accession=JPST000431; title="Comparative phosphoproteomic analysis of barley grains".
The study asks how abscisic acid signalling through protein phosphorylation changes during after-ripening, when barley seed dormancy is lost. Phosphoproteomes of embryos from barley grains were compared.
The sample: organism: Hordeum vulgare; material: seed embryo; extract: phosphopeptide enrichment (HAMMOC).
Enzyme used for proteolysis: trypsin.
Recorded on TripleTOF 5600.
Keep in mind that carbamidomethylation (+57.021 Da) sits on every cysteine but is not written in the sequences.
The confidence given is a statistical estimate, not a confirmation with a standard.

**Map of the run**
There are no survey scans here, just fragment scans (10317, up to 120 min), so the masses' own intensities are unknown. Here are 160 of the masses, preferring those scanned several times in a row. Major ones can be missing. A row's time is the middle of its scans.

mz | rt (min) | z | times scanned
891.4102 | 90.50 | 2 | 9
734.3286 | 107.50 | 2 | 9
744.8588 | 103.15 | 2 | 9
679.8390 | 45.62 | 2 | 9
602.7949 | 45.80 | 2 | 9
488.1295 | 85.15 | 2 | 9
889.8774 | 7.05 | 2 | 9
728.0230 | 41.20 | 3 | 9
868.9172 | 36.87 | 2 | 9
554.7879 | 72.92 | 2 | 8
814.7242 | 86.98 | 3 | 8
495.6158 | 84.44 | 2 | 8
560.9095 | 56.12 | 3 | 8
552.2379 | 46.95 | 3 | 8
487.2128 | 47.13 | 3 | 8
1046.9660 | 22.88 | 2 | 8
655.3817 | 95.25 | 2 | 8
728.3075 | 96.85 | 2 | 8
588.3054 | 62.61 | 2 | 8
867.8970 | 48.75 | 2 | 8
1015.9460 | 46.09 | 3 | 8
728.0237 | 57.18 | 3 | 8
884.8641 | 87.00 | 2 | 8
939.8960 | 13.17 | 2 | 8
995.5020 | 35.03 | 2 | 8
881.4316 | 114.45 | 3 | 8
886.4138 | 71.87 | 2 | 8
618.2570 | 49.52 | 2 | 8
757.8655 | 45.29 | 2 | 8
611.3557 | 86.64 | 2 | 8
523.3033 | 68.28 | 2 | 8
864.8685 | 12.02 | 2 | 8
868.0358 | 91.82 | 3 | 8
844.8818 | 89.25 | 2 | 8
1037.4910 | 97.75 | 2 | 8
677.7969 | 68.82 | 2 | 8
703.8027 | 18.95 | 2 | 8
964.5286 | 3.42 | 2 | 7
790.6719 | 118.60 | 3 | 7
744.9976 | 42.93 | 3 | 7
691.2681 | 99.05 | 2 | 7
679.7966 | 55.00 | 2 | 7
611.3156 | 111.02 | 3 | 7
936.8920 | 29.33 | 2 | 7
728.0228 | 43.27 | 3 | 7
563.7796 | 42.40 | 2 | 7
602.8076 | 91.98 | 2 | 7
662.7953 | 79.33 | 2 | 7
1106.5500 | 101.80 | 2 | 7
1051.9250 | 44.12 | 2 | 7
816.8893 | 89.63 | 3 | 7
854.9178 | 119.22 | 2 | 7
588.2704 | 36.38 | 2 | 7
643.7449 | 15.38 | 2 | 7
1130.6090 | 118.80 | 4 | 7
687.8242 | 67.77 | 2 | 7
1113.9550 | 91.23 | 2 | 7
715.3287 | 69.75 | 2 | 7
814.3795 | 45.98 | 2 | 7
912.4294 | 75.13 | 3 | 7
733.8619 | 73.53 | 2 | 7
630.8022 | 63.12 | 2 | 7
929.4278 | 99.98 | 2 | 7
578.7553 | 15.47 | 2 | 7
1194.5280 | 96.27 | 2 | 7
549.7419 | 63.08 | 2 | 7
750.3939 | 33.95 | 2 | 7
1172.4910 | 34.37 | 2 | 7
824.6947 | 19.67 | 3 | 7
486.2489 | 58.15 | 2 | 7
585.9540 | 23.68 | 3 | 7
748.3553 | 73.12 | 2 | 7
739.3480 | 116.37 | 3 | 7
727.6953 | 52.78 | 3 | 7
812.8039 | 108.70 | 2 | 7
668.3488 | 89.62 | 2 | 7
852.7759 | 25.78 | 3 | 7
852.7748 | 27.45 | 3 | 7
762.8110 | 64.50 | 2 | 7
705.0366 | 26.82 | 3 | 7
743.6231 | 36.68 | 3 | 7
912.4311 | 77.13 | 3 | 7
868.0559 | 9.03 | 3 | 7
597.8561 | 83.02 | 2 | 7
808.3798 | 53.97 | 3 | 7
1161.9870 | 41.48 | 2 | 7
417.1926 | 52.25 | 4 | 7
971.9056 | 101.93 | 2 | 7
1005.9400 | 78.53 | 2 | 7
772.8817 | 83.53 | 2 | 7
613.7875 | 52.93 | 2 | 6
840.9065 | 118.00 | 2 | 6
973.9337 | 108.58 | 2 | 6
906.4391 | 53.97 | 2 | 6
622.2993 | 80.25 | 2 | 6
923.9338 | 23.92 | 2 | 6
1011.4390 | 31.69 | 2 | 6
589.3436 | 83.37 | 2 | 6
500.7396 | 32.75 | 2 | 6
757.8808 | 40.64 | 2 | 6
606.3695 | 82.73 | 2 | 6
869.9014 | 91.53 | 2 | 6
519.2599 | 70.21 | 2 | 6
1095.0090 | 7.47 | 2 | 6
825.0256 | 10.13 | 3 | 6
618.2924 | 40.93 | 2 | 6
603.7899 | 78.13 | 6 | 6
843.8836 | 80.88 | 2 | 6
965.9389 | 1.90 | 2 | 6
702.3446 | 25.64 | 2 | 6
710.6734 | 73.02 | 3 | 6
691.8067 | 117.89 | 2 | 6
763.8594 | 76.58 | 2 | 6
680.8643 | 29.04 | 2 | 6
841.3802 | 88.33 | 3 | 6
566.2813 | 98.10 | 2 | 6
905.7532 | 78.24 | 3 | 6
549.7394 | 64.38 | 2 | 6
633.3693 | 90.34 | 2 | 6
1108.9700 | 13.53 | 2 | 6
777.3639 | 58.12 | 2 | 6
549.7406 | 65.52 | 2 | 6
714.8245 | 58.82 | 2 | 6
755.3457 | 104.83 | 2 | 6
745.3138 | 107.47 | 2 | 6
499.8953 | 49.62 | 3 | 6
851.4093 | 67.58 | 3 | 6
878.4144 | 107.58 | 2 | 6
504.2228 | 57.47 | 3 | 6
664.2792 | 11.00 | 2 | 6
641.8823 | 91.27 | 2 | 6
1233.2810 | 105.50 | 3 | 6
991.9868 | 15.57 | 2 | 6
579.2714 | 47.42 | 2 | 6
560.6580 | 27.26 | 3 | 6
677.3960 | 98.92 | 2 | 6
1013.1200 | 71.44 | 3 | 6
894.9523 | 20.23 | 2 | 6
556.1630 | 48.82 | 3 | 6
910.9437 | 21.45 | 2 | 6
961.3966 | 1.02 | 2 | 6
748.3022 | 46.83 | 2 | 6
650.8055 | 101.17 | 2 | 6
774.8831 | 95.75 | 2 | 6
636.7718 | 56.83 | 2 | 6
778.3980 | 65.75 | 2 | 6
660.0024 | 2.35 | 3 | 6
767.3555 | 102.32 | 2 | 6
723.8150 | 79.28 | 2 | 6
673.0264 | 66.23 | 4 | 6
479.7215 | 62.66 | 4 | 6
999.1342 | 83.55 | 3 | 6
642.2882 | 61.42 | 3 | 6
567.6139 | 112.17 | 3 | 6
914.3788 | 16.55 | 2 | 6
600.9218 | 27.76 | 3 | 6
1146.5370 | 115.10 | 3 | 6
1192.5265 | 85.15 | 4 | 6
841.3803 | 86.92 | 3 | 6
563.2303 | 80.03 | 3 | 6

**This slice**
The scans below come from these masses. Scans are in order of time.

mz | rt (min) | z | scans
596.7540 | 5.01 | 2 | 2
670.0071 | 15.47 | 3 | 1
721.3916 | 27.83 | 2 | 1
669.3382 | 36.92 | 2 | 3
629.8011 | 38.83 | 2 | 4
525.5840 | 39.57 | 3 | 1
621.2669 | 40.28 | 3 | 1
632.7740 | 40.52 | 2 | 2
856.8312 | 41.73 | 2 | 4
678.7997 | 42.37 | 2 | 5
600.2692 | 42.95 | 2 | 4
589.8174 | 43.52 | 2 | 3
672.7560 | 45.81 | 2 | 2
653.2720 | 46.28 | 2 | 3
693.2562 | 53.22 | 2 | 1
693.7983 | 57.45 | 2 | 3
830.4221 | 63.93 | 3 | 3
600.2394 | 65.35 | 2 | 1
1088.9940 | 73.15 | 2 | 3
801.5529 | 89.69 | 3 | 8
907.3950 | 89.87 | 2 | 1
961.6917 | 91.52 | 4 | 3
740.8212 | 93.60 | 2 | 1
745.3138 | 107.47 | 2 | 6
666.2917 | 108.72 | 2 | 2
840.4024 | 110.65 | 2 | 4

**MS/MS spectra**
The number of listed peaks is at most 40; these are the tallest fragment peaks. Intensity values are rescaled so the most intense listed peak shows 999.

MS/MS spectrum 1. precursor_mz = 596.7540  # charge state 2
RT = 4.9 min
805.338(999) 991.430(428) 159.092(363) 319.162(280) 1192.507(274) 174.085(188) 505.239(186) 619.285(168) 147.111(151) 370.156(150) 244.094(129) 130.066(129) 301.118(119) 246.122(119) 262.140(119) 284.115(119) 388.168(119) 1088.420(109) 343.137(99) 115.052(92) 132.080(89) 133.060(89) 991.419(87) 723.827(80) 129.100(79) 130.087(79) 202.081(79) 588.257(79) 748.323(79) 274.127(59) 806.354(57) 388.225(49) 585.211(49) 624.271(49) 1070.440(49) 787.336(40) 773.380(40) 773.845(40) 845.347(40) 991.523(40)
Best hit: NSWGENWGDK
Probability correct: 0.99
Peak assignments: {"y1 +K": 147.111, "y2 +D": 262.140, "y3 +G": 319.162, "y4 +W": 505.239, "y5 +N": 619.285, "y6 +E": 748.323, "y7 +G": 805.338, "y8 +W": 991.430, "b2 +NS": 202.081, "b3 +W": 388.168, "y1-NH3": 130.087, "y7-H2O": 787.336, "b3-H2O": 370.156, "a2": 174.085, "prec": 1192.507, "int EN": 244.094, "W immonium": 159.092}

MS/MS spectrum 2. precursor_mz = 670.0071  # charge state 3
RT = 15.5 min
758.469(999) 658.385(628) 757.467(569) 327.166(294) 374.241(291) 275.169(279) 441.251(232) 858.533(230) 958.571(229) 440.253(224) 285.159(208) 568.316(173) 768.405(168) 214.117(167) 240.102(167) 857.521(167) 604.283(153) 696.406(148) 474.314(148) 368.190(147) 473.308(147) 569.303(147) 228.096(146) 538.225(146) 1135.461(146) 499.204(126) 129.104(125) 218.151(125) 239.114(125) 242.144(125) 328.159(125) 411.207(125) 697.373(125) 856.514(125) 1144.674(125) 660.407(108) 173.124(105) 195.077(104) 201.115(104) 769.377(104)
Best hit: TGS[+79.9663]VLQQAGETVVNAVVGAK
Probability correct: 0.70
Competing matches: T[+79.9663]GSVLQQAGETVVNAVVGAK 0.30
The peaks do not settle the modification site.
Peak assignments under the best match: {"y2 +AK": 218.151, "y3 +G": 275.169, "y4 +V": 374.241, "y5 +V": 473.308, "y7 +NA": 658.385, "y8 +V": 757.467, "y9 +V": 856.514, "b5": 538.225, "b3-H3PO4": 228.096, "b4-H3PO4": 327.166, "b5-H3PO4": 440.253, "b6-H3PO4": 568.316, "b11-NH3": 1135.461, "int VN": 214.117, "int QQA": 328.159}

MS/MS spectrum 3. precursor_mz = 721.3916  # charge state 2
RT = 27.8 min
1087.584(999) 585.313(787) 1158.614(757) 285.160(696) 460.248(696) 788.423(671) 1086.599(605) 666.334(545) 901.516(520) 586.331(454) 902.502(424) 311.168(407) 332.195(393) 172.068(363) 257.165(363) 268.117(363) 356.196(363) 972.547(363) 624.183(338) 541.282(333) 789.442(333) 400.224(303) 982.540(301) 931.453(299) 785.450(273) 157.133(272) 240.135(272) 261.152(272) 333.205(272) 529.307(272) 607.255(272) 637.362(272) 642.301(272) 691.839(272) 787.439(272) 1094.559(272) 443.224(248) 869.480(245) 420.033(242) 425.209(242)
Best hit: GNIANAINTIQANK
Probability correct: 0.99
Peak assignments: {"y2 +NK": 261.152, "y3 +A": 332.195, "y4 +Q": 460.248, "y7 +NTI": 788.423, "y8 +I": 901.516, "y9 +A": 972.547, "y10 +N": 1086.599, "b2 +GN": 172.068, "b3 +I": 285.160, "b4 +A": 356.196, "b6 +NA": 541.282, "b10": 982.540, "y4-NH3": 443.224, "a3": 257.165, "int AINT": 400.224}

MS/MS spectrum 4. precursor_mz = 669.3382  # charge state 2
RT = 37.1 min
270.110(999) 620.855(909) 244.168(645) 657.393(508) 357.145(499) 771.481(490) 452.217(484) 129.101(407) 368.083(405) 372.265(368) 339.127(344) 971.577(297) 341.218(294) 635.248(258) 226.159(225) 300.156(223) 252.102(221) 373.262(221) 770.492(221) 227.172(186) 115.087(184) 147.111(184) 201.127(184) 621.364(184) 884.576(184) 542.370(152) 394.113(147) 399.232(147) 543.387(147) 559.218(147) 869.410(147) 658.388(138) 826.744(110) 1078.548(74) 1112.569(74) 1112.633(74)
Best hit: S[+79.9663]AESLIDAVKPK
Probability correct: 0.65
Competing matches: SAES[+79.9663]LIDAVKPK 0.35
The peaks do not settle the modification site.
Peak assignments under the best match: {"y1 +K": 147.111, "y2 +P": 244.168, "y3 +K": 372.265, "y5 +AV": 542.370, "y6 +D": 657.393, "y7 +I": 770.492, "b3 +S[+79.9663]AE": 368.083, "b3-H3PO4": 270.110, "b4-H3PO4": 357.145, "int IDA": 300.156}

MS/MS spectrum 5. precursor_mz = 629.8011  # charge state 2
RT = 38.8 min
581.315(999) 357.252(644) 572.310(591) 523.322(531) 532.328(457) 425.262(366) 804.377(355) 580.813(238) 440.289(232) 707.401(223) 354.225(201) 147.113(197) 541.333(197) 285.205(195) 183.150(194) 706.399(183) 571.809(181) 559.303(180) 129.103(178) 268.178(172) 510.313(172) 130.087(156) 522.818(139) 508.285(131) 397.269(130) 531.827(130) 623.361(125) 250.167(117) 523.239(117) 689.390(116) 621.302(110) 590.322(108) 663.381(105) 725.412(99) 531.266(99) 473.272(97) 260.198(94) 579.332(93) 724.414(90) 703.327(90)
Best hit: KRS[+79.9663]APTT[+79.9663]PIK
Probability correct: 0.95
Peak assignments: {"y1 +K": 147.113, "y2 +I": 260.198, "y3 +P": 357.252, "b2 +KR": 285.205, "b4 +S[+79.9663]A": 523.239, "y1-H2O": 129.103, "y1-NH3": 130.087, "y4-H3PO4": 440.289, "y5-H3PO4": 541.333, "y5-H2O": 621.302, "b2-NH3": 268.178, "b3-H3PO4": 354.225, "b4-H3PO4": 425.262, "b6-H3PO4": 623.361, "b6-H2O": 703.327, "b7-H3PO4": 804.377, "prec-H3PO4^2+": 580.813}

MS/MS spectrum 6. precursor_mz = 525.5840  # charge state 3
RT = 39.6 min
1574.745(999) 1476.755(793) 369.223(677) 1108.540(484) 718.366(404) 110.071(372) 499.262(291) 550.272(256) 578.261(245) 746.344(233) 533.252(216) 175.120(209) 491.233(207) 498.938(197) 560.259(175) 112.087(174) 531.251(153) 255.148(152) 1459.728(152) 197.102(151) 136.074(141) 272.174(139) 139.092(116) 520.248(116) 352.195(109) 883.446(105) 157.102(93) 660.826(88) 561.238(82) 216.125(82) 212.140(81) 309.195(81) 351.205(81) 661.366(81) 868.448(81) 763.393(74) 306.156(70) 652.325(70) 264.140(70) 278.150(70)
Best hit: RGYGGSPAHRS[+79.9663]PPR
Probability correct: 0.99
Peak assignments: {"y1 +R": 175.120, "y2 +P": 272.174, "y3 +P": 369.223, "b5": 491.233, "b6 +S": 578.261, "b8 +PA": 746.344, "y2-NH3": 255.148, "y3-NH3": 352.195, "y13-H3PO4^2+": 660.826, "b2-NH3": 197.102, "b6-H2O": 560.259, "b6-NH3": 561.238, "b11-H3PO4": 1108.540, "a6": 550.272, "int PAH": 306.156, "H immonium": 110.071, "R-NH3 immonium": 112.087, "Y immonium": 136.074}

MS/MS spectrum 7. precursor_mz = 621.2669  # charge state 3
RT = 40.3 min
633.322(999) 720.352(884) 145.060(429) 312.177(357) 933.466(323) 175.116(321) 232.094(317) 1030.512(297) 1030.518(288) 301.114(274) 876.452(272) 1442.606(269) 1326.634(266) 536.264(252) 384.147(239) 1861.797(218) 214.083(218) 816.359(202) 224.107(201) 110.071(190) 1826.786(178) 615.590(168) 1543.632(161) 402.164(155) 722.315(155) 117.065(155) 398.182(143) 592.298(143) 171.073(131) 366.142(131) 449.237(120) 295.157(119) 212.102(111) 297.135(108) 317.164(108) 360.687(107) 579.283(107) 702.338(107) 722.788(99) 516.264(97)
Best hit: SGSSTGSTS[+79.9663]PGGVSPSHHR
Probability correct: 0.45
Competing matches: SGSS[+79.9663]TGSTSPGGVSPSHHR 0.20; SGSSTGS[+79.9663]TSPGGVSPSHHR 0.10; SGS[+79.9663]STGSTSPGGVSPSHHR 0.10
The peaks do not settle the modification site.
Peak assignments under the best match: {"y1 +R": 175.116, "y2 +H": 312.177, "y3 +H": 449.237, "y4 +S": 536.264, "y5 +P": 633.322, "y5^2+": 317.164, "y6 +S": 720.352, "y6^2+": 360.687, "y8 +GV": 876.452, "y9 +G": 933.466, "y10 +P": 1030.518, "y14": 1442.606, "b2 +SG": 145.060, "b3 +S": 232.094, "y2-NH3": 295.157, "y6-H2O": 702.338, "b3-H2O": 214.083, "b4-H2O": 301.114, "b5-H2O": 402.164, "a2": 117.065, "prec-NH3^3+": 615.590, "int PGG": 212.102, "H immonium": 110.071}

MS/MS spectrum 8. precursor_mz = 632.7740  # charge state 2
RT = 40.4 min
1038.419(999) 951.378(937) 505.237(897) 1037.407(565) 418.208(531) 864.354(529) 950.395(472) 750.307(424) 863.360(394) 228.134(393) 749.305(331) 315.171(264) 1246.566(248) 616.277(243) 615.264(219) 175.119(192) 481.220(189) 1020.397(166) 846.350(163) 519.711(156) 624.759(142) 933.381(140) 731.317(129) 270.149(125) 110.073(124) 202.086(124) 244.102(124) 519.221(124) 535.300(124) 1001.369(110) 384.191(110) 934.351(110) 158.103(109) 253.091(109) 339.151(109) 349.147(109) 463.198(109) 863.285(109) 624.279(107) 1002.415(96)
Best hit: GGLSSNDESGGER
Probability correct: 0.99
Peak assignments: {"y1 +R": 175.119, "y4 +GGE": 418.208, "y5 +S": 505.237, "y7 +DE": 749.305, "y8 +N": 863.360, "y9 +S": 950.395, "y10 +S": 1037.407, "b3 +GGL": 228.134, "b4 +S": 315.171, "y6-H2O": 616.277, "y10-NH3": 1020.397, "b5-H2O": 384.191}

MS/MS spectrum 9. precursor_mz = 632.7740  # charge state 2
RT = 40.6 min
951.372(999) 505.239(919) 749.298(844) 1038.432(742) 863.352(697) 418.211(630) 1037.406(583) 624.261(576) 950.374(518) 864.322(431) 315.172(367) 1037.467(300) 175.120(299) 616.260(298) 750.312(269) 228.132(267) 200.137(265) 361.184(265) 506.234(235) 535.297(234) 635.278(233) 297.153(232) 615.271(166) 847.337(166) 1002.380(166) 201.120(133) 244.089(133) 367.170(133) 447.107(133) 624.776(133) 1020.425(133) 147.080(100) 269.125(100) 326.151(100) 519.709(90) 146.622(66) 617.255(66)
The same precursor as scan 8 and at about the same time. The peaks in common include that scan's b4, y1, y4, y5, y7, y8, y9 and y10.
Best hit: GGLSSNDESGGER
Probability correct: 0.99
Peak assignments: {"y1 +R": 175.120, "y3 +GE": 361.184, "y4 +G": 418.211, "y5 +S": 505.239, "y7 +DE": 749.298, "y8 +N": 863.352, "y9 +S": 950.374, "y10 +S": 1037.406, "b3 +GGL": 228.132, "b4 +S": 315.172, "b9": 847.337, "y6-H2O": 616.260, "y6-NH3": 617.255, "b4-H2O": 297.153, "a3": 200.137, "prec-NH3^2+": 624.261}

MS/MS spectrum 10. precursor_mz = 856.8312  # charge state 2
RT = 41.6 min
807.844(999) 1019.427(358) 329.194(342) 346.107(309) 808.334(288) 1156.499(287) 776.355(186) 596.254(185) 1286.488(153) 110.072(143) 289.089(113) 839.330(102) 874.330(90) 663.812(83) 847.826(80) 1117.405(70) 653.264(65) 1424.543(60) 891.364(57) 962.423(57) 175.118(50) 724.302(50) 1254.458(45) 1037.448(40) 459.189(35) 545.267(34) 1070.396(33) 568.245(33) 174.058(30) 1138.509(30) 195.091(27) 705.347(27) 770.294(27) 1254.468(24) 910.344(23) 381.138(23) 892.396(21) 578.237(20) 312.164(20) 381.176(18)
Best hit: [+42.0106]-MDGLHGADACFS[+79.9663]PGR
Probability correct: 0.99
Peak assignments: {"y1 +R": 175.118, "y3 +PG": 329.194, "y7": 874.330, "y10 +GAD": 1117.405, "y11 +H": 1254.468, "y14^2+ +DGL": 770.294, "b1 +[+42.0106]-M": 174.058, "b2 +D": 289.089, "b3 +G": 346.107, "b4 +L": 459.189, "b5 +H": 596.254, "b6 +G": 653.264, "b7 +A": 724.302, "b8 +D": 839.330, "b10 +AC": 1070.396, "y3-NH3": 312.164, "y7-H3PO4": 776.355, "y8-H3PO4": 891.364, "y9-H3PO4": 962.423, "y10-H3PO4": 1019.427, "y11-H3PO4": 1156.499, "y13-H3PO4^2+": 663.812, "b5-H2O": 578.237, "b12-H3PO4": 1286.488, "prec-H3PO4^2+": 807.844, "prec-H2O^2+": 847.826, "H immonium": 110.072}

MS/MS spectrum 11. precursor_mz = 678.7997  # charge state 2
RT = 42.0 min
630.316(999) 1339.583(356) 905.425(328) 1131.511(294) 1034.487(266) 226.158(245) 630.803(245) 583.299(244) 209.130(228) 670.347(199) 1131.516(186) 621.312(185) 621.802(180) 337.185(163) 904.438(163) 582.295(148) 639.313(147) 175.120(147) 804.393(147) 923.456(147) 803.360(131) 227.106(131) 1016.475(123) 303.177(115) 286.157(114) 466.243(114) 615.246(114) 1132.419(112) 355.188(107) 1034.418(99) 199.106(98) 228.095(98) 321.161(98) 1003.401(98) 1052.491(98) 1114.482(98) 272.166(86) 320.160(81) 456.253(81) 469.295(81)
Best hit: KPETGS[+79.9663]PNYQR
Probability correct: 0.95
Peak assignments: {"y1 +R": 175.120, "y2 +Q": 303.177, "y3 +Y": 466.243, "b2 +KP": 226.158, "b4 +ET": 456.253, "y8-H3PO4": 904.438, "b2-NH3": 209.130, "b3-H2O": 337.185, "b6-H3PO4": 582.295}

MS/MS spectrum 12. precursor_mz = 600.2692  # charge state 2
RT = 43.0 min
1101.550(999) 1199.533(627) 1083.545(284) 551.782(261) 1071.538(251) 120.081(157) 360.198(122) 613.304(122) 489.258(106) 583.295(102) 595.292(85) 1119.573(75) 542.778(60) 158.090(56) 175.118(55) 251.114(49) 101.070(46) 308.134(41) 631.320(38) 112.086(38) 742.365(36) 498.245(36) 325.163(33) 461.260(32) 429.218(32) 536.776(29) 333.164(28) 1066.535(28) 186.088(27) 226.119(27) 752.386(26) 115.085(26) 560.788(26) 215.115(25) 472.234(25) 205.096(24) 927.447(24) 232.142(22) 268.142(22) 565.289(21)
Best hit: FGQRPSS[+79.9663]GAGR
Probability correct: 0.60
Competing matches: FGQRPS[+79.9663]SGAGR 0.35
The peaks do not settle the modification site.
Peak assignments under the best match: {"y1 +R": 175.118, "y2 +G": 232.142, "y4 +GA": 360.198, "b2 +FG": 205.096, "b4 +QR": 489.258, "y1-NH3": 158.090, "y2-NH3": 215.115, "y5-H3PO4": 429.218, "y7-H3PO4": 613.304, "b4-NH3": 472.234, "b7-H3PO4": 742.365, "b10-H3PO4": 927.447, "a4": 461.260, "prec": 1199.533, "Q immonium": 101.070, "R-NH3 immonium": 112.086, "F immonium": 120.081}

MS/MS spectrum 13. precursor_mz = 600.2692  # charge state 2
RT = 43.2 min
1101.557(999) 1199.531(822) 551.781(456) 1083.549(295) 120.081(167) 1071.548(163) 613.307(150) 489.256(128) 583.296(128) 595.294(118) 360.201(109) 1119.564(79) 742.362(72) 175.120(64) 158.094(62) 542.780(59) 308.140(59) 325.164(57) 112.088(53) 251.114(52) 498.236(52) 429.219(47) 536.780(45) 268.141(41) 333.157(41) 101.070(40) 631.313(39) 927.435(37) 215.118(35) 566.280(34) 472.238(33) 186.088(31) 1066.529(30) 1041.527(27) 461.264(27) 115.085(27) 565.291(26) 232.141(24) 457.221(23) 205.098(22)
Best hit: FGQRPSS[+79.9663]GAGR
Probability correct: 0.70
Competing matches: FGQRPS[+79.9663]SGAGR 0.30
The peaks do not settle the modification site.
Peak assignments under the best match: {"y1 +R": 175.120, "y2 +G": 232.141, "y4 +GA": 360.201, "b2 +FG": 205.098, "b3 +Q": 333.157, "b4 +R": 489.256, "y1-NH3": 158.094, "y2-NH3": 215.118, "y5-H3PO4": 429.219, "y7-H3PO4": 613.307, "b7-H3PO4": 742.362, "a4": 461.264, "prec": 1199.531, "int GAG": 186.088, "Q immonium": 101.070, "R-NH3 immonium": 112.088, "F immonium": 120.081}

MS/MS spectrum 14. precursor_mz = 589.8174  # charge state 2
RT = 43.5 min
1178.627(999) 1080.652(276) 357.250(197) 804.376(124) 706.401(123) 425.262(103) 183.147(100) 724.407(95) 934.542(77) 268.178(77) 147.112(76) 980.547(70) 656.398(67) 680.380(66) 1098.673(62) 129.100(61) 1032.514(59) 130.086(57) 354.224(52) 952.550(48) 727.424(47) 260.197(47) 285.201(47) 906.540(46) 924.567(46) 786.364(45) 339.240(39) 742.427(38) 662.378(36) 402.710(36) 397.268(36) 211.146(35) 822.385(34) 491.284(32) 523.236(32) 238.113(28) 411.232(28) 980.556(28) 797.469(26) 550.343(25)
Compared with scan 5, this peptide measures about 79.97 Da lighter. Recurring here: scan 5's b2, b4, y1, y2 and y3.
Best hit: KRS[+79.9663]APTTPIK
Probability correct: 0.99
Peak assignments: {"y1 +K": 147.112, "y2 +I": 260.197, "y3 +P": 357.250, "y6 +PTT": 656.398, "y7 +A": 727.424, "b2 +KR": 285.201, "b4 +S[+79.9663]A": 523.236, "b7 +PTT": 822.385, "b9 +PI": 1032.514, "y1-H2O": 129.100, "y1-NH3": 130.086, "y3-H2O": 339.240, "y9-H3PO4": 952.550, "b2-NH3": 268.178, "b3-H3PO4": 354.224, "b4-H3PO4": 425.262, "b7-H3PO4": 724.407, "b7-H2O": 804.376, "b8-H3PO4^2+": 411.232, "b9-H3PO4": 934.542, "prec": 1178.627}

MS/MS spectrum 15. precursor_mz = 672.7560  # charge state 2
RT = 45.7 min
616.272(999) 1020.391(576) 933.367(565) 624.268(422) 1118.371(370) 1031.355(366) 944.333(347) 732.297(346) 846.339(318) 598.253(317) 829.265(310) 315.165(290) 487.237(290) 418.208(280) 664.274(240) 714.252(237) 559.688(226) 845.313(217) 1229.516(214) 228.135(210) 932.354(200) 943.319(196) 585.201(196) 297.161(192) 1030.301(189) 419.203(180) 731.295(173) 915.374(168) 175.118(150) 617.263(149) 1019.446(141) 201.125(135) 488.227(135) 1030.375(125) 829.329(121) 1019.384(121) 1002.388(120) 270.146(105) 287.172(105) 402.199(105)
Against scan 8, the neutral mass is about 79.96 Da heavier. The peaks in common include that scan's b3, b4, y1 and y4. Shifted by that mass: scan 8's y5 to 585.201, y7 to 829.265, y8 to 943.319.
Best hit: GGLSSNDES[+79.9663]GGER
Probability correct: 0.99
Peak assignments: {"y1 +R": 175.118, "y4 +GGE": 418.208, "y5 +S[+79.9663]": 585.201, "y6 +E": 714.252, "y7 +D": 829.265, "y8 +N": 943.319, "b3 +GGL": 228.135, "b4 +S": 315.165, "b5 +S": 402.199, "y6-H3PO4": 616.272, "y7-H3PO4": 731.295, "y9-H3PO4": 932.354, "y10-H3PO4": 1019.384, "b4-H2O": 297.161, "b9-H3PO4": 829.329, "a4": 287.172}

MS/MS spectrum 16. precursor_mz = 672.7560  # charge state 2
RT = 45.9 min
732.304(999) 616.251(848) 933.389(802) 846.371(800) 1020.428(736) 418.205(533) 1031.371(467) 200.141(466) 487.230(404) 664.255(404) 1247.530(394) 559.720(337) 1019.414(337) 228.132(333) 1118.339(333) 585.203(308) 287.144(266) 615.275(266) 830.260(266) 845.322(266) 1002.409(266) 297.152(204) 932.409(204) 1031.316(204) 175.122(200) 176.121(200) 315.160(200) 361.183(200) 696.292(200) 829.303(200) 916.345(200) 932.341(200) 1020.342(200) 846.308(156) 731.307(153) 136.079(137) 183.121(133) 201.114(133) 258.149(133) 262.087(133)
The same precursor as scan 15 and at about the same time. Recurring here: that scan's b3, y4 and y5.
Best hit: GGLSSNDES[+79.9663]GGER
Probability correct: 0.98
Peak assignments: {"y3 +GER": 361.183, "y4 +G": 418.205, "y5 +S[+79.9663]": 585.203, "b3 +GGL": 228.132, "y5-H3PO4": 487.230, "y10-H3PO4": 1019.414, "b4-H2O": 297.152, "a3": 200.141}

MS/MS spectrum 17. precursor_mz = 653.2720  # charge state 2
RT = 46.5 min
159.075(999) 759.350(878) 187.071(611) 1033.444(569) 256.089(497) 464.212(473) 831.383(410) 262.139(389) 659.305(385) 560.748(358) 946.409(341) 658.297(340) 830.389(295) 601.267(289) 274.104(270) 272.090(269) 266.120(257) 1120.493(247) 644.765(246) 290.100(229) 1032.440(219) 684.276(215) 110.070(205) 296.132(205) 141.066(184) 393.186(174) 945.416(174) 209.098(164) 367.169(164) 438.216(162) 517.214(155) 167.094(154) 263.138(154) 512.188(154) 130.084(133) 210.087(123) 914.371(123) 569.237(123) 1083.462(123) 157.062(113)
Best hit: DASSDATGHAMDK
Probability correct: 0.99
Peak assignments: {"y2 +DK": 262.139, "y3 +M": 393.186, "y4 +A": 464.212, "y5 +H": 601.267, "y6 +G": 658.297, "y7 +T": 759.350, "y8 +A": 830.389, "y9 +D": 945.416, "y10 +S": 1032.440, "b2 +DA": 187.071, "b3 +S": 274.104, "y1-NH3": 130.084, "b3-H2O": 256.089, "a2": 159.075, "prec-NH3^2+": 644.765, "int SSD-H2O": 272.090, "int SSD": 290.100, "int ATGH": 367.169, "H immonium": 110.070}

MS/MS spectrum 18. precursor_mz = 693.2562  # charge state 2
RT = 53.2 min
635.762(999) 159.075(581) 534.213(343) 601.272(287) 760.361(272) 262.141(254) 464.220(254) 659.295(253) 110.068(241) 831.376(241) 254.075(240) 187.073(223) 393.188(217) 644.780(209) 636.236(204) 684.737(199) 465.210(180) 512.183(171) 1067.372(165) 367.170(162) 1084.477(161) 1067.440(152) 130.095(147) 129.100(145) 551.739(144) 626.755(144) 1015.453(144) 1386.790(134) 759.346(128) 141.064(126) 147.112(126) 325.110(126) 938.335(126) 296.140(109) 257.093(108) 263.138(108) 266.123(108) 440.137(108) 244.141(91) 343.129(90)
Relative to scan 17, this peptide measures about 79.97 Da heavier. Shared peaks include that scan's b2, y2, y4, y5 and y7.
Best hit: DASS[+79.9663]DATGHAMDK
Probability correct: 0.80
Competing matches: DAS[+79.9663]SDATGHAMDK 0.20
The peaks do not settle the modification site.
Peak assignments under the best match: {"y1 +K": 147.112, "y2 +D": 262.141, "y4 +AM": 464.220, "y5 +H": 601.272, "y7 +TG": 759.346, "b2 +DA": 187.073, "b4-H3PO4": 343.129, "a2": 159.075, "prec-NH3^2+": 684.737, "int GHA": 266.123}

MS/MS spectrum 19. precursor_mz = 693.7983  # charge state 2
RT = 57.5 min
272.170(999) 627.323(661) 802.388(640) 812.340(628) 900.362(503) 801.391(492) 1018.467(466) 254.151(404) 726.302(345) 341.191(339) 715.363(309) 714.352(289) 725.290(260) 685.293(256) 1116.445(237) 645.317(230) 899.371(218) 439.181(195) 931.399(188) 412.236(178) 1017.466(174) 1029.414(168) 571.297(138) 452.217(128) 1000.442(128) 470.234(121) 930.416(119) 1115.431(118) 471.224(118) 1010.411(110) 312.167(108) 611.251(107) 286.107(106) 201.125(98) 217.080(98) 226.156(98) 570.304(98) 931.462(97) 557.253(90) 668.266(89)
Best hit: GTLSESSGGTAS[+79.9663]PR
Probability correct: 0.99
Peak assignments: {"y2 +PR": 272.170, "y5 +TAS[+79.9663]": 611.251, "y6 +G": 668.266, "y7 +G": 725.290, "y8 +S": 812.340, "y9 +S": 899.371, "b12": 1115.431, "y3-H3PO4": 341.191, "y4-H3PO4": 412.236, "y6-H3PO4": 570.304, "y7-H3PO4": 627.323, "y8-H3PO4": 714.352, "y9-H3PO4": 801.391, "y10-H2O": 1010.411, "b3-H2O": 254.151, "b6-H2O": 557.253, "b11-H2O": 930.416, "b12-H3PO4": 1017.466, "prec-NH3^2+": 685.293, "int SE": 217.080}

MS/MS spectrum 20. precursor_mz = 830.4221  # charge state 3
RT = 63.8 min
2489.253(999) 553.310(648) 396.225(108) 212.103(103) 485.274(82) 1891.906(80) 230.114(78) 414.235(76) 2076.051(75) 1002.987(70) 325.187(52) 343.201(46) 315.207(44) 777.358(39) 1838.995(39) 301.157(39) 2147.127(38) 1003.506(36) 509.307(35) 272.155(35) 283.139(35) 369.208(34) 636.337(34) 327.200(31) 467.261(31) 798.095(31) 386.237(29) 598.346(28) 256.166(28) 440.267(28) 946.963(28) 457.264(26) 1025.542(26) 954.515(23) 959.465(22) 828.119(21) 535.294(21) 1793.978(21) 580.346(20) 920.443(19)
Best hit: ASALAALSNAFNPSSKPKT[+79.9663]PPPSR
Probability correct: 0.85
Peak assignments: {"y5": 553.310, "y8 +PKT[+79.9663]": 959.465, "y17": 1891.906, "y18^2+ +L": 1002.987, "y19 +A": 2076.051, "b3 +ASA": 230.114, "b4 +L": 343.201, "b5 +A": 414.235, "b6 +A": 485.274, "b7 +L": 598.346, "y5-H2O": 535.294, "y6-H3PO4": 636.337, "b3-H2O": 212.103, "b4-H2O": 325.187, "b5-H2O": 396.225, "b6-H2O": 467.261, "b7-H2O": 580.346, "b19-H3PO4": 1838.995, "a5": 386.237, "prec": 2489.253, "int ALA": 256.166}

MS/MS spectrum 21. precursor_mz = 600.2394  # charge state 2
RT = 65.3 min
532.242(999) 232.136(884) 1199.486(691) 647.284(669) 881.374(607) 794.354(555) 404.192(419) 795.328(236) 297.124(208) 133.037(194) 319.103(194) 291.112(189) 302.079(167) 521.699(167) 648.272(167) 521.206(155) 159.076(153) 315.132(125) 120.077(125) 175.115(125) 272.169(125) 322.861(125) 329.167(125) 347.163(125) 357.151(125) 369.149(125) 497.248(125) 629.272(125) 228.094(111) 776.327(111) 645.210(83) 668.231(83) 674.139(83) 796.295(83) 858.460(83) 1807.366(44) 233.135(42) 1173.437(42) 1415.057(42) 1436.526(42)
Best hit: TGCSFDGAGN[+0.9840]GR
Probability correct: 0.98
Peak assignments: {"y2 +GR": 232.136, "y3 +N[+0.9840]": 347.163, "y4 +G": 404.192, "y6 +GA": 532.242, "y7 +D": 647.284, "y8 +F": 794.354, "y9 +S": 881.374, "y10^2+ +C": 521.206, "b2 +TG": 159.076, "b3 +C": 319.103, "b6 +SFD": 668.231, "b8 +GA": 796.295, "y7-H2O": 629.272, "y7-H2O^2+": 315.132, "y8-H2O": 776.327, "a3": 291.112}

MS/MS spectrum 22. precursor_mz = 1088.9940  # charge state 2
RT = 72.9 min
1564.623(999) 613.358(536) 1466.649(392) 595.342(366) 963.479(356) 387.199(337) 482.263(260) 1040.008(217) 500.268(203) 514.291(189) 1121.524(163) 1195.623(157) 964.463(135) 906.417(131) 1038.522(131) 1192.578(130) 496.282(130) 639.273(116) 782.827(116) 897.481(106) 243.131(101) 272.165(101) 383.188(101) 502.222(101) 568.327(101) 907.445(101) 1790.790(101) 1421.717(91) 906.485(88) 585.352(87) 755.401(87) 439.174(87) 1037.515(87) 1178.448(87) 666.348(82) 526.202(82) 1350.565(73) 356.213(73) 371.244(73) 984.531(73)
Best hit: LELSAVPSSYYS[+79.9663]GQLDPDR
Probability correct: 0.65
Competing matches: LELSAVPSS[+79.9663]YYSGQLDPDR 0.15
The peaks do not settle the modification site.
Peak assignments under the best match: {"y3 +PDR": 387.199, "y4 +D": 502.222, "y13": 1564.623, "y13^2+": 782.827, "b2 +LE": 243.131, "b3 +L": 356.213, "b5 +SA": 514.291, "b6 +V": 613.358, "b16": 1790.790, "y13-H3PO4": 1466.649, "b5-H2O": 496.282, "b6-H2O": 595.342, "b11-H2O": 1192.578, "prec-H3PO4^2+": 1040.008}

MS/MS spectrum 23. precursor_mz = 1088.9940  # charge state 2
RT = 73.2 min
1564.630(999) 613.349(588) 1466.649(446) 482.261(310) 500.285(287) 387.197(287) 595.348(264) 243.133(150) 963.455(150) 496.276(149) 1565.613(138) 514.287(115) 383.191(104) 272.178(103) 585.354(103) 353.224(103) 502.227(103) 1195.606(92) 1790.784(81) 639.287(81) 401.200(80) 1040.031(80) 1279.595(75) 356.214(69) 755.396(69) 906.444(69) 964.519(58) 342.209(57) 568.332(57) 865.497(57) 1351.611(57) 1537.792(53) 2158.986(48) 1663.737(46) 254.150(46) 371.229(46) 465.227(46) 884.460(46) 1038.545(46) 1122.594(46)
Best hit: LELSAVPSSYYS[+79.9663]GQLDPDR
Probability correct: 0.75
Competing matches: LELSAVPSS[+79.9663]YYSGQLDPDR 0.10
The peaks do not settle the modification site.
Peak assignments under the best match: {"y3 +PDR": 387.197, "y4 +D": 502.227, "y13": 1564.630, "b2 +LE": 243.133, "b3 +L": 356.214, "b5 +SA": 514.287, "b6 +V": 613.349, "b9 +PSS": 884.460, "b16": 1790.784, "y13-H3PO4": 1466.649, "b5-H2O": 496.276, "b6-H2O": 595.348, "int LSAV": 371.229, "int ELSA": 401.200}

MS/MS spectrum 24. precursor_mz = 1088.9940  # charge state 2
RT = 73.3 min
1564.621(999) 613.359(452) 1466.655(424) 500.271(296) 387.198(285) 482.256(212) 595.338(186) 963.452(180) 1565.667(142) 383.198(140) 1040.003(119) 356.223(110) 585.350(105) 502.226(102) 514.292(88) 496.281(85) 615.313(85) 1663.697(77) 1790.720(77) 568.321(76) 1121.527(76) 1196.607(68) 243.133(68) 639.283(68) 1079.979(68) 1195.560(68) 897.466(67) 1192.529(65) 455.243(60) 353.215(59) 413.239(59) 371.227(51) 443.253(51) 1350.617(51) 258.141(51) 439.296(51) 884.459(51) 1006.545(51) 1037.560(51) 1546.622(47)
Best hit: LELSAVPSSYYS[+79.9663]GQLDPDR
Probability correct: 0.80
Competing matches: LELSAVPSS[+79.9663]YYSGQLDPDR 0.15
The peaks do not settle the modification site.
Peak assignments under the best match: {"y3 +PDR": 387.198, "y4 +D": 502.226, "y5 +L": 615.313, "y13": 1564.621, "y14 +V": 1663.697, "b2 +LE": 243.133, "b3 +L": 356.223, "b4 +S": 443.253, "b5 +A": 514.292, "b6 +V": 613.359, "b9 +PSS": 884.459, "y10-H3PO4": 1195.560, "y13-H3PO4": 1466.655, "y13-H2O": 1546.622, "b5-H2O": 496.281, "b6-H2O": 595.338, "prec-H3PO4^2+": 1040.003, "prec-H2O^2+": 1079.979, "int LSAV": 371.227}

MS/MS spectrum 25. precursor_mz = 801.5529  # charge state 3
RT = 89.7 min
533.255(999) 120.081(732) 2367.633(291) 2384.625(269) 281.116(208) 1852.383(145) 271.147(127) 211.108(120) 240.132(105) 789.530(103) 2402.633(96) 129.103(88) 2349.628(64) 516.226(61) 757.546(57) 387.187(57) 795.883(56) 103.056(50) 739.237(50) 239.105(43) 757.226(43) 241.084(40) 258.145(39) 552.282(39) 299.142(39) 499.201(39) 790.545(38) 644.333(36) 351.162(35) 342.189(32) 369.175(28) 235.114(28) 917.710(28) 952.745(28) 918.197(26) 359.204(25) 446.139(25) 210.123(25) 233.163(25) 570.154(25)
Best hit: unknown

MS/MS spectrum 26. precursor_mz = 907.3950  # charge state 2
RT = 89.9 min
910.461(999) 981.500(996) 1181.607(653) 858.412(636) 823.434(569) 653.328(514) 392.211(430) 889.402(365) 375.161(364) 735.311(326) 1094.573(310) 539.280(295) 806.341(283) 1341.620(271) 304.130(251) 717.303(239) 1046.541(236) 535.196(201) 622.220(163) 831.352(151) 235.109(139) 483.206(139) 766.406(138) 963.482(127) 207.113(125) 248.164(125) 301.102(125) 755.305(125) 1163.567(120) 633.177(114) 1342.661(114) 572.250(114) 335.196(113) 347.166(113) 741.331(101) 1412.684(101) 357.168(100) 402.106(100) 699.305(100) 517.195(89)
Best hit: SFS[+79.9663]ACSLASGLNFGSTK
Probability correct: 0.90
Competing matches: S[+79.9663]FSACSLASGLNFGSTK 0.05
The peaks do not settle the modification site.
Peak assignments under the best match: {"y2 +TK": 248.164, "y3 +S": 335.196, "y4 +G": 392.211, "y5 +F": 539.280, "y6 +N": 653.328, "y7 +L": 766.406, "y8 +G": 823.434, "y9 +S": 910.461, "y10 +A": 981.500, "y11 +L": 1094.573, "y12 +S": 1181.607, "y14 +AC": 1412.684, "b2 +SF": 235.109, "b3 +S[+79.9663]": 402.106, "b5 +AC": 633.177, "y10-H2O": 963.482, "b3-H3PO4": 304.130, "b4-H3PO4": 375.161, "b5-H3PO4": 535.196, "b6-H3PO4": 622.220, "b7-H3PO4": 735.311, "b8-H3PO4": 806.341, "a2": 207.113, "prec-H3PO4^2+": 858.412}

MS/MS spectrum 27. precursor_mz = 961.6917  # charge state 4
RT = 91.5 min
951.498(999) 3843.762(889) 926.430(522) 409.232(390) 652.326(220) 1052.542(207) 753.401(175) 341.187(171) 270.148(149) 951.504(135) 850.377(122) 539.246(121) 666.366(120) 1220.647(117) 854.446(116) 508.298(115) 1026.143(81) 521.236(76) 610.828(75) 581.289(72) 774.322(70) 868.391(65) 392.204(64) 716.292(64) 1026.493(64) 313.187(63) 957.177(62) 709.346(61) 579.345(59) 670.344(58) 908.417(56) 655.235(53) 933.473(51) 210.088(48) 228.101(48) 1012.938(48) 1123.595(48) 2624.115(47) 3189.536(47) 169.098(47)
Best hit: ASS[+79.9663]LSELGFDAGGASSGFFRPVADGCPATPTSSAVPHR
Probability correct: 0.40
Competing matches: AS[+79.9663]SLSELGFDAGGASSGFFRPVADGCPATPTSSAVPHR 0.35; ASSLS[+79.9663]ELGFDAGGASSGFFRPVADGCPATPTSSAVPHR 0.10
The peaks do not settle the modification site.
Peak assignments under the best match: {"y3 +PHR": 409.232, "y4 +V": 508.298, "y5 +A": 579.345, "y6 +S": 666.366, "y7 +S": 753.401, "y8 +T": 854.446, "y9 +P": 951.498, "y10 +T": 1052.542, "y11 +A": 1123.595, "y12 +P": 1220.647, "y12^2+": 610.828, "y31^3+": 1026.143, "y32 +L": 3189.536, "b6": 655.235, "b20^2+": 1012.938, "b26": 2624.115, "y3-NH3": 392.204, "y9-H2O": 933.473, "b3-H3PO4": 228.101, "b4-H3PO4": 341.187, "b7-H3PO4": 670.344, "prec-H2O^4+": 957.177, "prec": 3843.762, "int PA": 169.098}

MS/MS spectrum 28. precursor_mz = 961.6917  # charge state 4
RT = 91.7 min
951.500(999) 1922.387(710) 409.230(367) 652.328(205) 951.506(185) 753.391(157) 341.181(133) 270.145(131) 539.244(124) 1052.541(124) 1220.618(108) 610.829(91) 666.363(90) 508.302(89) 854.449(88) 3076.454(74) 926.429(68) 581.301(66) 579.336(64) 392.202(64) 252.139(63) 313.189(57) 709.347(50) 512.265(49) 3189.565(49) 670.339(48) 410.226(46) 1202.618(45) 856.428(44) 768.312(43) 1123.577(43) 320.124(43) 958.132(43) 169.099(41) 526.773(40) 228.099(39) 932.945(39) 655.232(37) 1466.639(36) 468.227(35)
Best hit: ASS[+79.9663]LSELGFDAGGASSGFFRPVADGCPATPTSSAVPHR
Probability correct: 0.40
Competing matches: AS[+79.9663]SLSELGFDAGGASSGFFRPVADGCPATPTSSAVPHR 0.40; ASSLS[+79.9663]ELGFDAGGASSGFFRPVADGCPATPTSSAVPHR 0.10
The peaks do not settle the modification site.
Peak assignments under the best match: {"y3 +PHR": 409.230, "y4 +V": 508.302, "y5 +A": 579.336, "y6 +S": 666.363, "y7 +S": 753.391, "y8 +T": 854.449, "y9 +P": 951.500, "y10 +T": 1052.541, "y10^2+": 526.773, "y11 +A": 1123.577, "y12 +P": 1220.618, "y12^2+": 610.829, "y29^3+": 958.132, "y31 +GF": 3076.454, "y32 +L": 3189.565, "b6": 655.232, "b7 +L": 768.312, "y3-NH3": 392.202, "y12-H2O": 1202.618, "b3-H3PO4": 228.099, "b4-H3PO4": 341.181, "b7-H3PO4": 670.339, "int PA": 169.099, "int PAT": 270.145, "int GFD": 320.124}

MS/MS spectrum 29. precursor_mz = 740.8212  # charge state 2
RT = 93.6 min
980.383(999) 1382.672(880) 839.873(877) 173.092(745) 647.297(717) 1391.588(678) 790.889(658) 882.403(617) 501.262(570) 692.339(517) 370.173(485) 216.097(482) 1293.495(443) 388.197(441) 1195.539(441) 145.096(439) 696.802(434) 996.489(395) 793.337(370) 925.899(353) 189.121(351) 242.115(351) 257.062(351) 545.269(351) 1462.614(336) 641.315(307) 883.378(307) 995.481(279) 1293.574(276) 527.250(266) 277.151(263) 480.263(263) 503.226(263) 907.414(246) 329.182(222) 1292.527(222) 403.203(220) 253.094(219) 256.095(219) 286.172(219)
Best hit: ATSQIS[+79.9663]AEDHTAVA
Probability correct: 0.55
Competing matches: ATSQISAEDHT[+79.9663]AVA 0.25
The peaks do not settle the modification site.
Peak assignments under the best match: {"y2 +VA": 189.121, "y9": 980.383, "b2 +AT": 173.092, "b5 +SQI": 501.262, "b12": 1292.527, "b13 +V": 1391.588, "y5-H2O": 480.263, "y9-H3PO4": 882.403, "y10-H3PO4": 995.481, "b3-H2O": 242.115, "b4-H2O": 370.173, "b7-H3PO4": 641.315, "b13-H3PO4^2+": 647.297, "a2": 145.096, "int SQ": 216.097, "int DH": 253.094, "int SQI": 329.182}

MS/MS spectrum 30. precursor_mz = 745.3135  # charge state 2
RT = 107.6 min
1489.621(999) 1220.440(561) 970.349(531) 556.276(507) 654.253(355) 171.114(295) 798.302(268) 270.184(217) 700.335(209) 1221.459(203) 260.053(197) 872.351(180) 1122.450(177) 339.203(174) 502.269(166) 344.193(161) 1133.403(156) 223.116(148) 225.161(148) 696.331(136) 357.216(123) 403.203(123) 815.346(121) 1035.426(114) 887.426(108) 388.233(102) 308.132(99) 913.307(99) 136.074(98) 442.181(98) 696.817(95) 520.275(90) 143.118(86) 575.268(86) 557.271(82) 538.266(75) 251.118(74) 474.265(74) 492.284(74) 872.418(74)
Best hit: GLVSYGDGSPDS[+79.9663]AGK
Probability correct: 0.99
Peak assignments: {"y6": 654.253, "y8 +GS": 798.302, "y10 +GD": 970.349, "y11 +Y": 1133.403, "y12 +S": 1220.440, "b2 +GL": 171.114, "b3 +V": 270.184, "b4 +S": 357.216, "b5 +Y": 520.275, "y4-H3PO4": 344.193, "y6-H3PO4": 556.276, "y8-H3PO4": 700.335, "y9-H3PO4": 815.346, "y11-H3PO4": 1035.426, "y12-H3PO4": 1122.450, "b4-H2O": 339.203, "b5-H2O": 502.269, "a2": 143.118, "a5": 492.284, "prec-H3PO4^2+": 696.331, "prec": 1489.621, "Y immonium": 136.074}

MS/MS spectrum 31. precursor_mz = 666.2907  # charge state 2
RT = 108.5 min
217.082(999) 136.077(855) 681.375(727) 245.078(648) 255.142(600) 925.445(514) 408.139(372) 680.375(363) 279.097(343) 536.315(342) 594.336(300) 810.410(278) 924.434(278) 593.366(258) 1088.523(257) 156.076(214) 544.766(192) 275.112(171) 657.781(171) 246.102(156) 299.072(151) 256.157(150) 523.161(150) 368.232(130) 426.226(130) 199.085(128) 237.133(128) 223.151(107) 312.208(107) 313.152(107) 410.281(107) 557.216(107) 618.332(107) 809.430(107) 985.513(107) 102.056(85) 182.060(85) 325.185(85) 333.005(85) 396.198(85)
Best hit: DEYDESGPAIVH
Probability correct: 0.99
Peak assignments: {"y1 +H": 156.076, "y2 +V": 255.142, "y3 +I": 368.232, "y5 +PA": 536.315, "y7 +SG": 680.375, "y8 +E": 809.430, "y9 +D": 924.434, "b2 +DE": 245.078, "b3 +Y": 408.139, "b4 +D": 523.161, "y2-H2O": 237.133, "a2": 217.082, "prec-NH3^2+": 657.781, "int YD": 279.097, "int SGPA": 313.152, "E immonium": 102.056, "Y immonium": 136.077}

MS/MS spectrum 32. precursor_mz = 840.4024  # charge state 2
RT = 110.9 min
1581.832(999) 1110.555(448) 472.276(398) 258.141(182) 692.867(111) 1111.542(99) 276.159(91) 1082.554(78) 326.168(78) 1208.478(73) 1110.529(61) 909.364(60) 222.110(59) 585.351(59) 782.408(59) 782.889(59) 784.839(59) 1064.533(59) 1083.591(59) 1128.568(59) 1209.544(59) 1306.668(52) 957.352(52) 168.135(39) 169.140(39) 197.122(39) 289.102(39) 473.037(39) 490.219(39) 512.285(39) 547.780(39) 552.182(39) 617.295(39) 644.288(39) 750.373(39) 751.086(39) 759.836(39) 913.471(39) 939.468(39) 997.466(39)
Best hit: AGSGSTRPDS[+79.9663]VLPVEK
Probability correct: 0.70
Competing matches: AGS[+79.9663]GSTRPDSVLPVEK 0.15
The peaks do not settle the modification site.
Peak assignments under the best match: {"y2 +EK": 276.159, "y4 +PV": 472.276, "y5 +L": 585.351, "b7": 617.295, "y2-H2O": 258.141, "b11-H3PO4": 997.466, "b12-H3PO4": 1110.555, "b13-H2O^2+": 644.288, "b14-H3PO4": 1306.668}

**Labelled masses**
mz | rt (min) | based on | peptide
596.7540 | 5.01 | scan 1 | NSWGENWGDK
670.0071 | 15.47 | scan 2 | TGS[+79.9663]VLQQAGETVVNAVVGAK (site uncertain)
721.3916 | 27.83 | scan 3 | GNIANAINTIQANK
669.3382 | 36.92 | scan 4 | S[+79.9663]AESLIDAVKPK (site uncertain)
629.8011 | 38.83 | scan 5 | KRS[+79.9663]APTT[+79.9663]PIK
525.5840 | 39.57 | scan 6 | RGYGGSPAHRS[+79.9663]PPR
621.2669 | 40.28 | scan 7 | SGSSTGSTS[+79.9663]PGGVSPSHHR (site uncertain)
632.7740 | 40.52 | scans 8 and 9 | GGLSSNDESGGER
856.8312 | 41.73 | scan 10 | [+42.0106]-MDGLHGADACFS[+79.9663]PGR
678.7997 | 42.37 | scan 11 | KPETGS[+79.9663]PNYQR
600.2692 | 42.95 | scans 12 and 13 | FGQRPSS[+79.9663]GAGR (site uncertain)
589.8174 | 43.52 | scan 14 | KRS[+79.9663]APTTPIK
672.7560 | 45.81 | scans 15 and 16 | GGLSSNDES[+79.9663]GGER
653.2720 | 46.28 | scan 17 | DASSDATGHAMDK
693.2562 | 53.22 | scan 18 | DASS[+79.9663]DATGHAMDK (site uncertain)
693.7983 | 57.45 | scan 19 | GTLSESSGGTAS[+79.9663]PR
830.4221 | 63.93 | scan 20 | ASALAALSNAFNPSSKPKT[+79.9663]PPPSR
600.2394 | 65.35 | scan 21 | TGCSFDGAGN[+0.9840]GR
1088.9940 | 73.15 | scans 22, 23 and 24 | LELSAVPSSYYS[+79.9663]GQLDPDR (site uncertain)
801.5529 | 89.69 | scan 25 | unassigned
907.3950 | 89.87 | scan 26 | SFS[+79.9663]ACSLASGLNFGSTK (site uncertain)
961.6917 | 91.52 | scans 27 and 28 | ASS[+79.9663]LSELGFDAGGASSGFFRPVADGCPATPTSSAVPHR (site uncertain)
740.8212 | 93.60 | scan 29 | ATSQIS[+79.9663]AEDHTAVA (uncertain)
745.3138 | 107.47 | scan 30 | GLVSYGDGSPDS[+79.9663]AGK
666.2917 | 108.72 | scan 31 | DEYDESGPAIVH
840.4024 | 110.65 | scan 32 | AGSGSTRPDS[+79.9663]VLPVEK (site uncertain)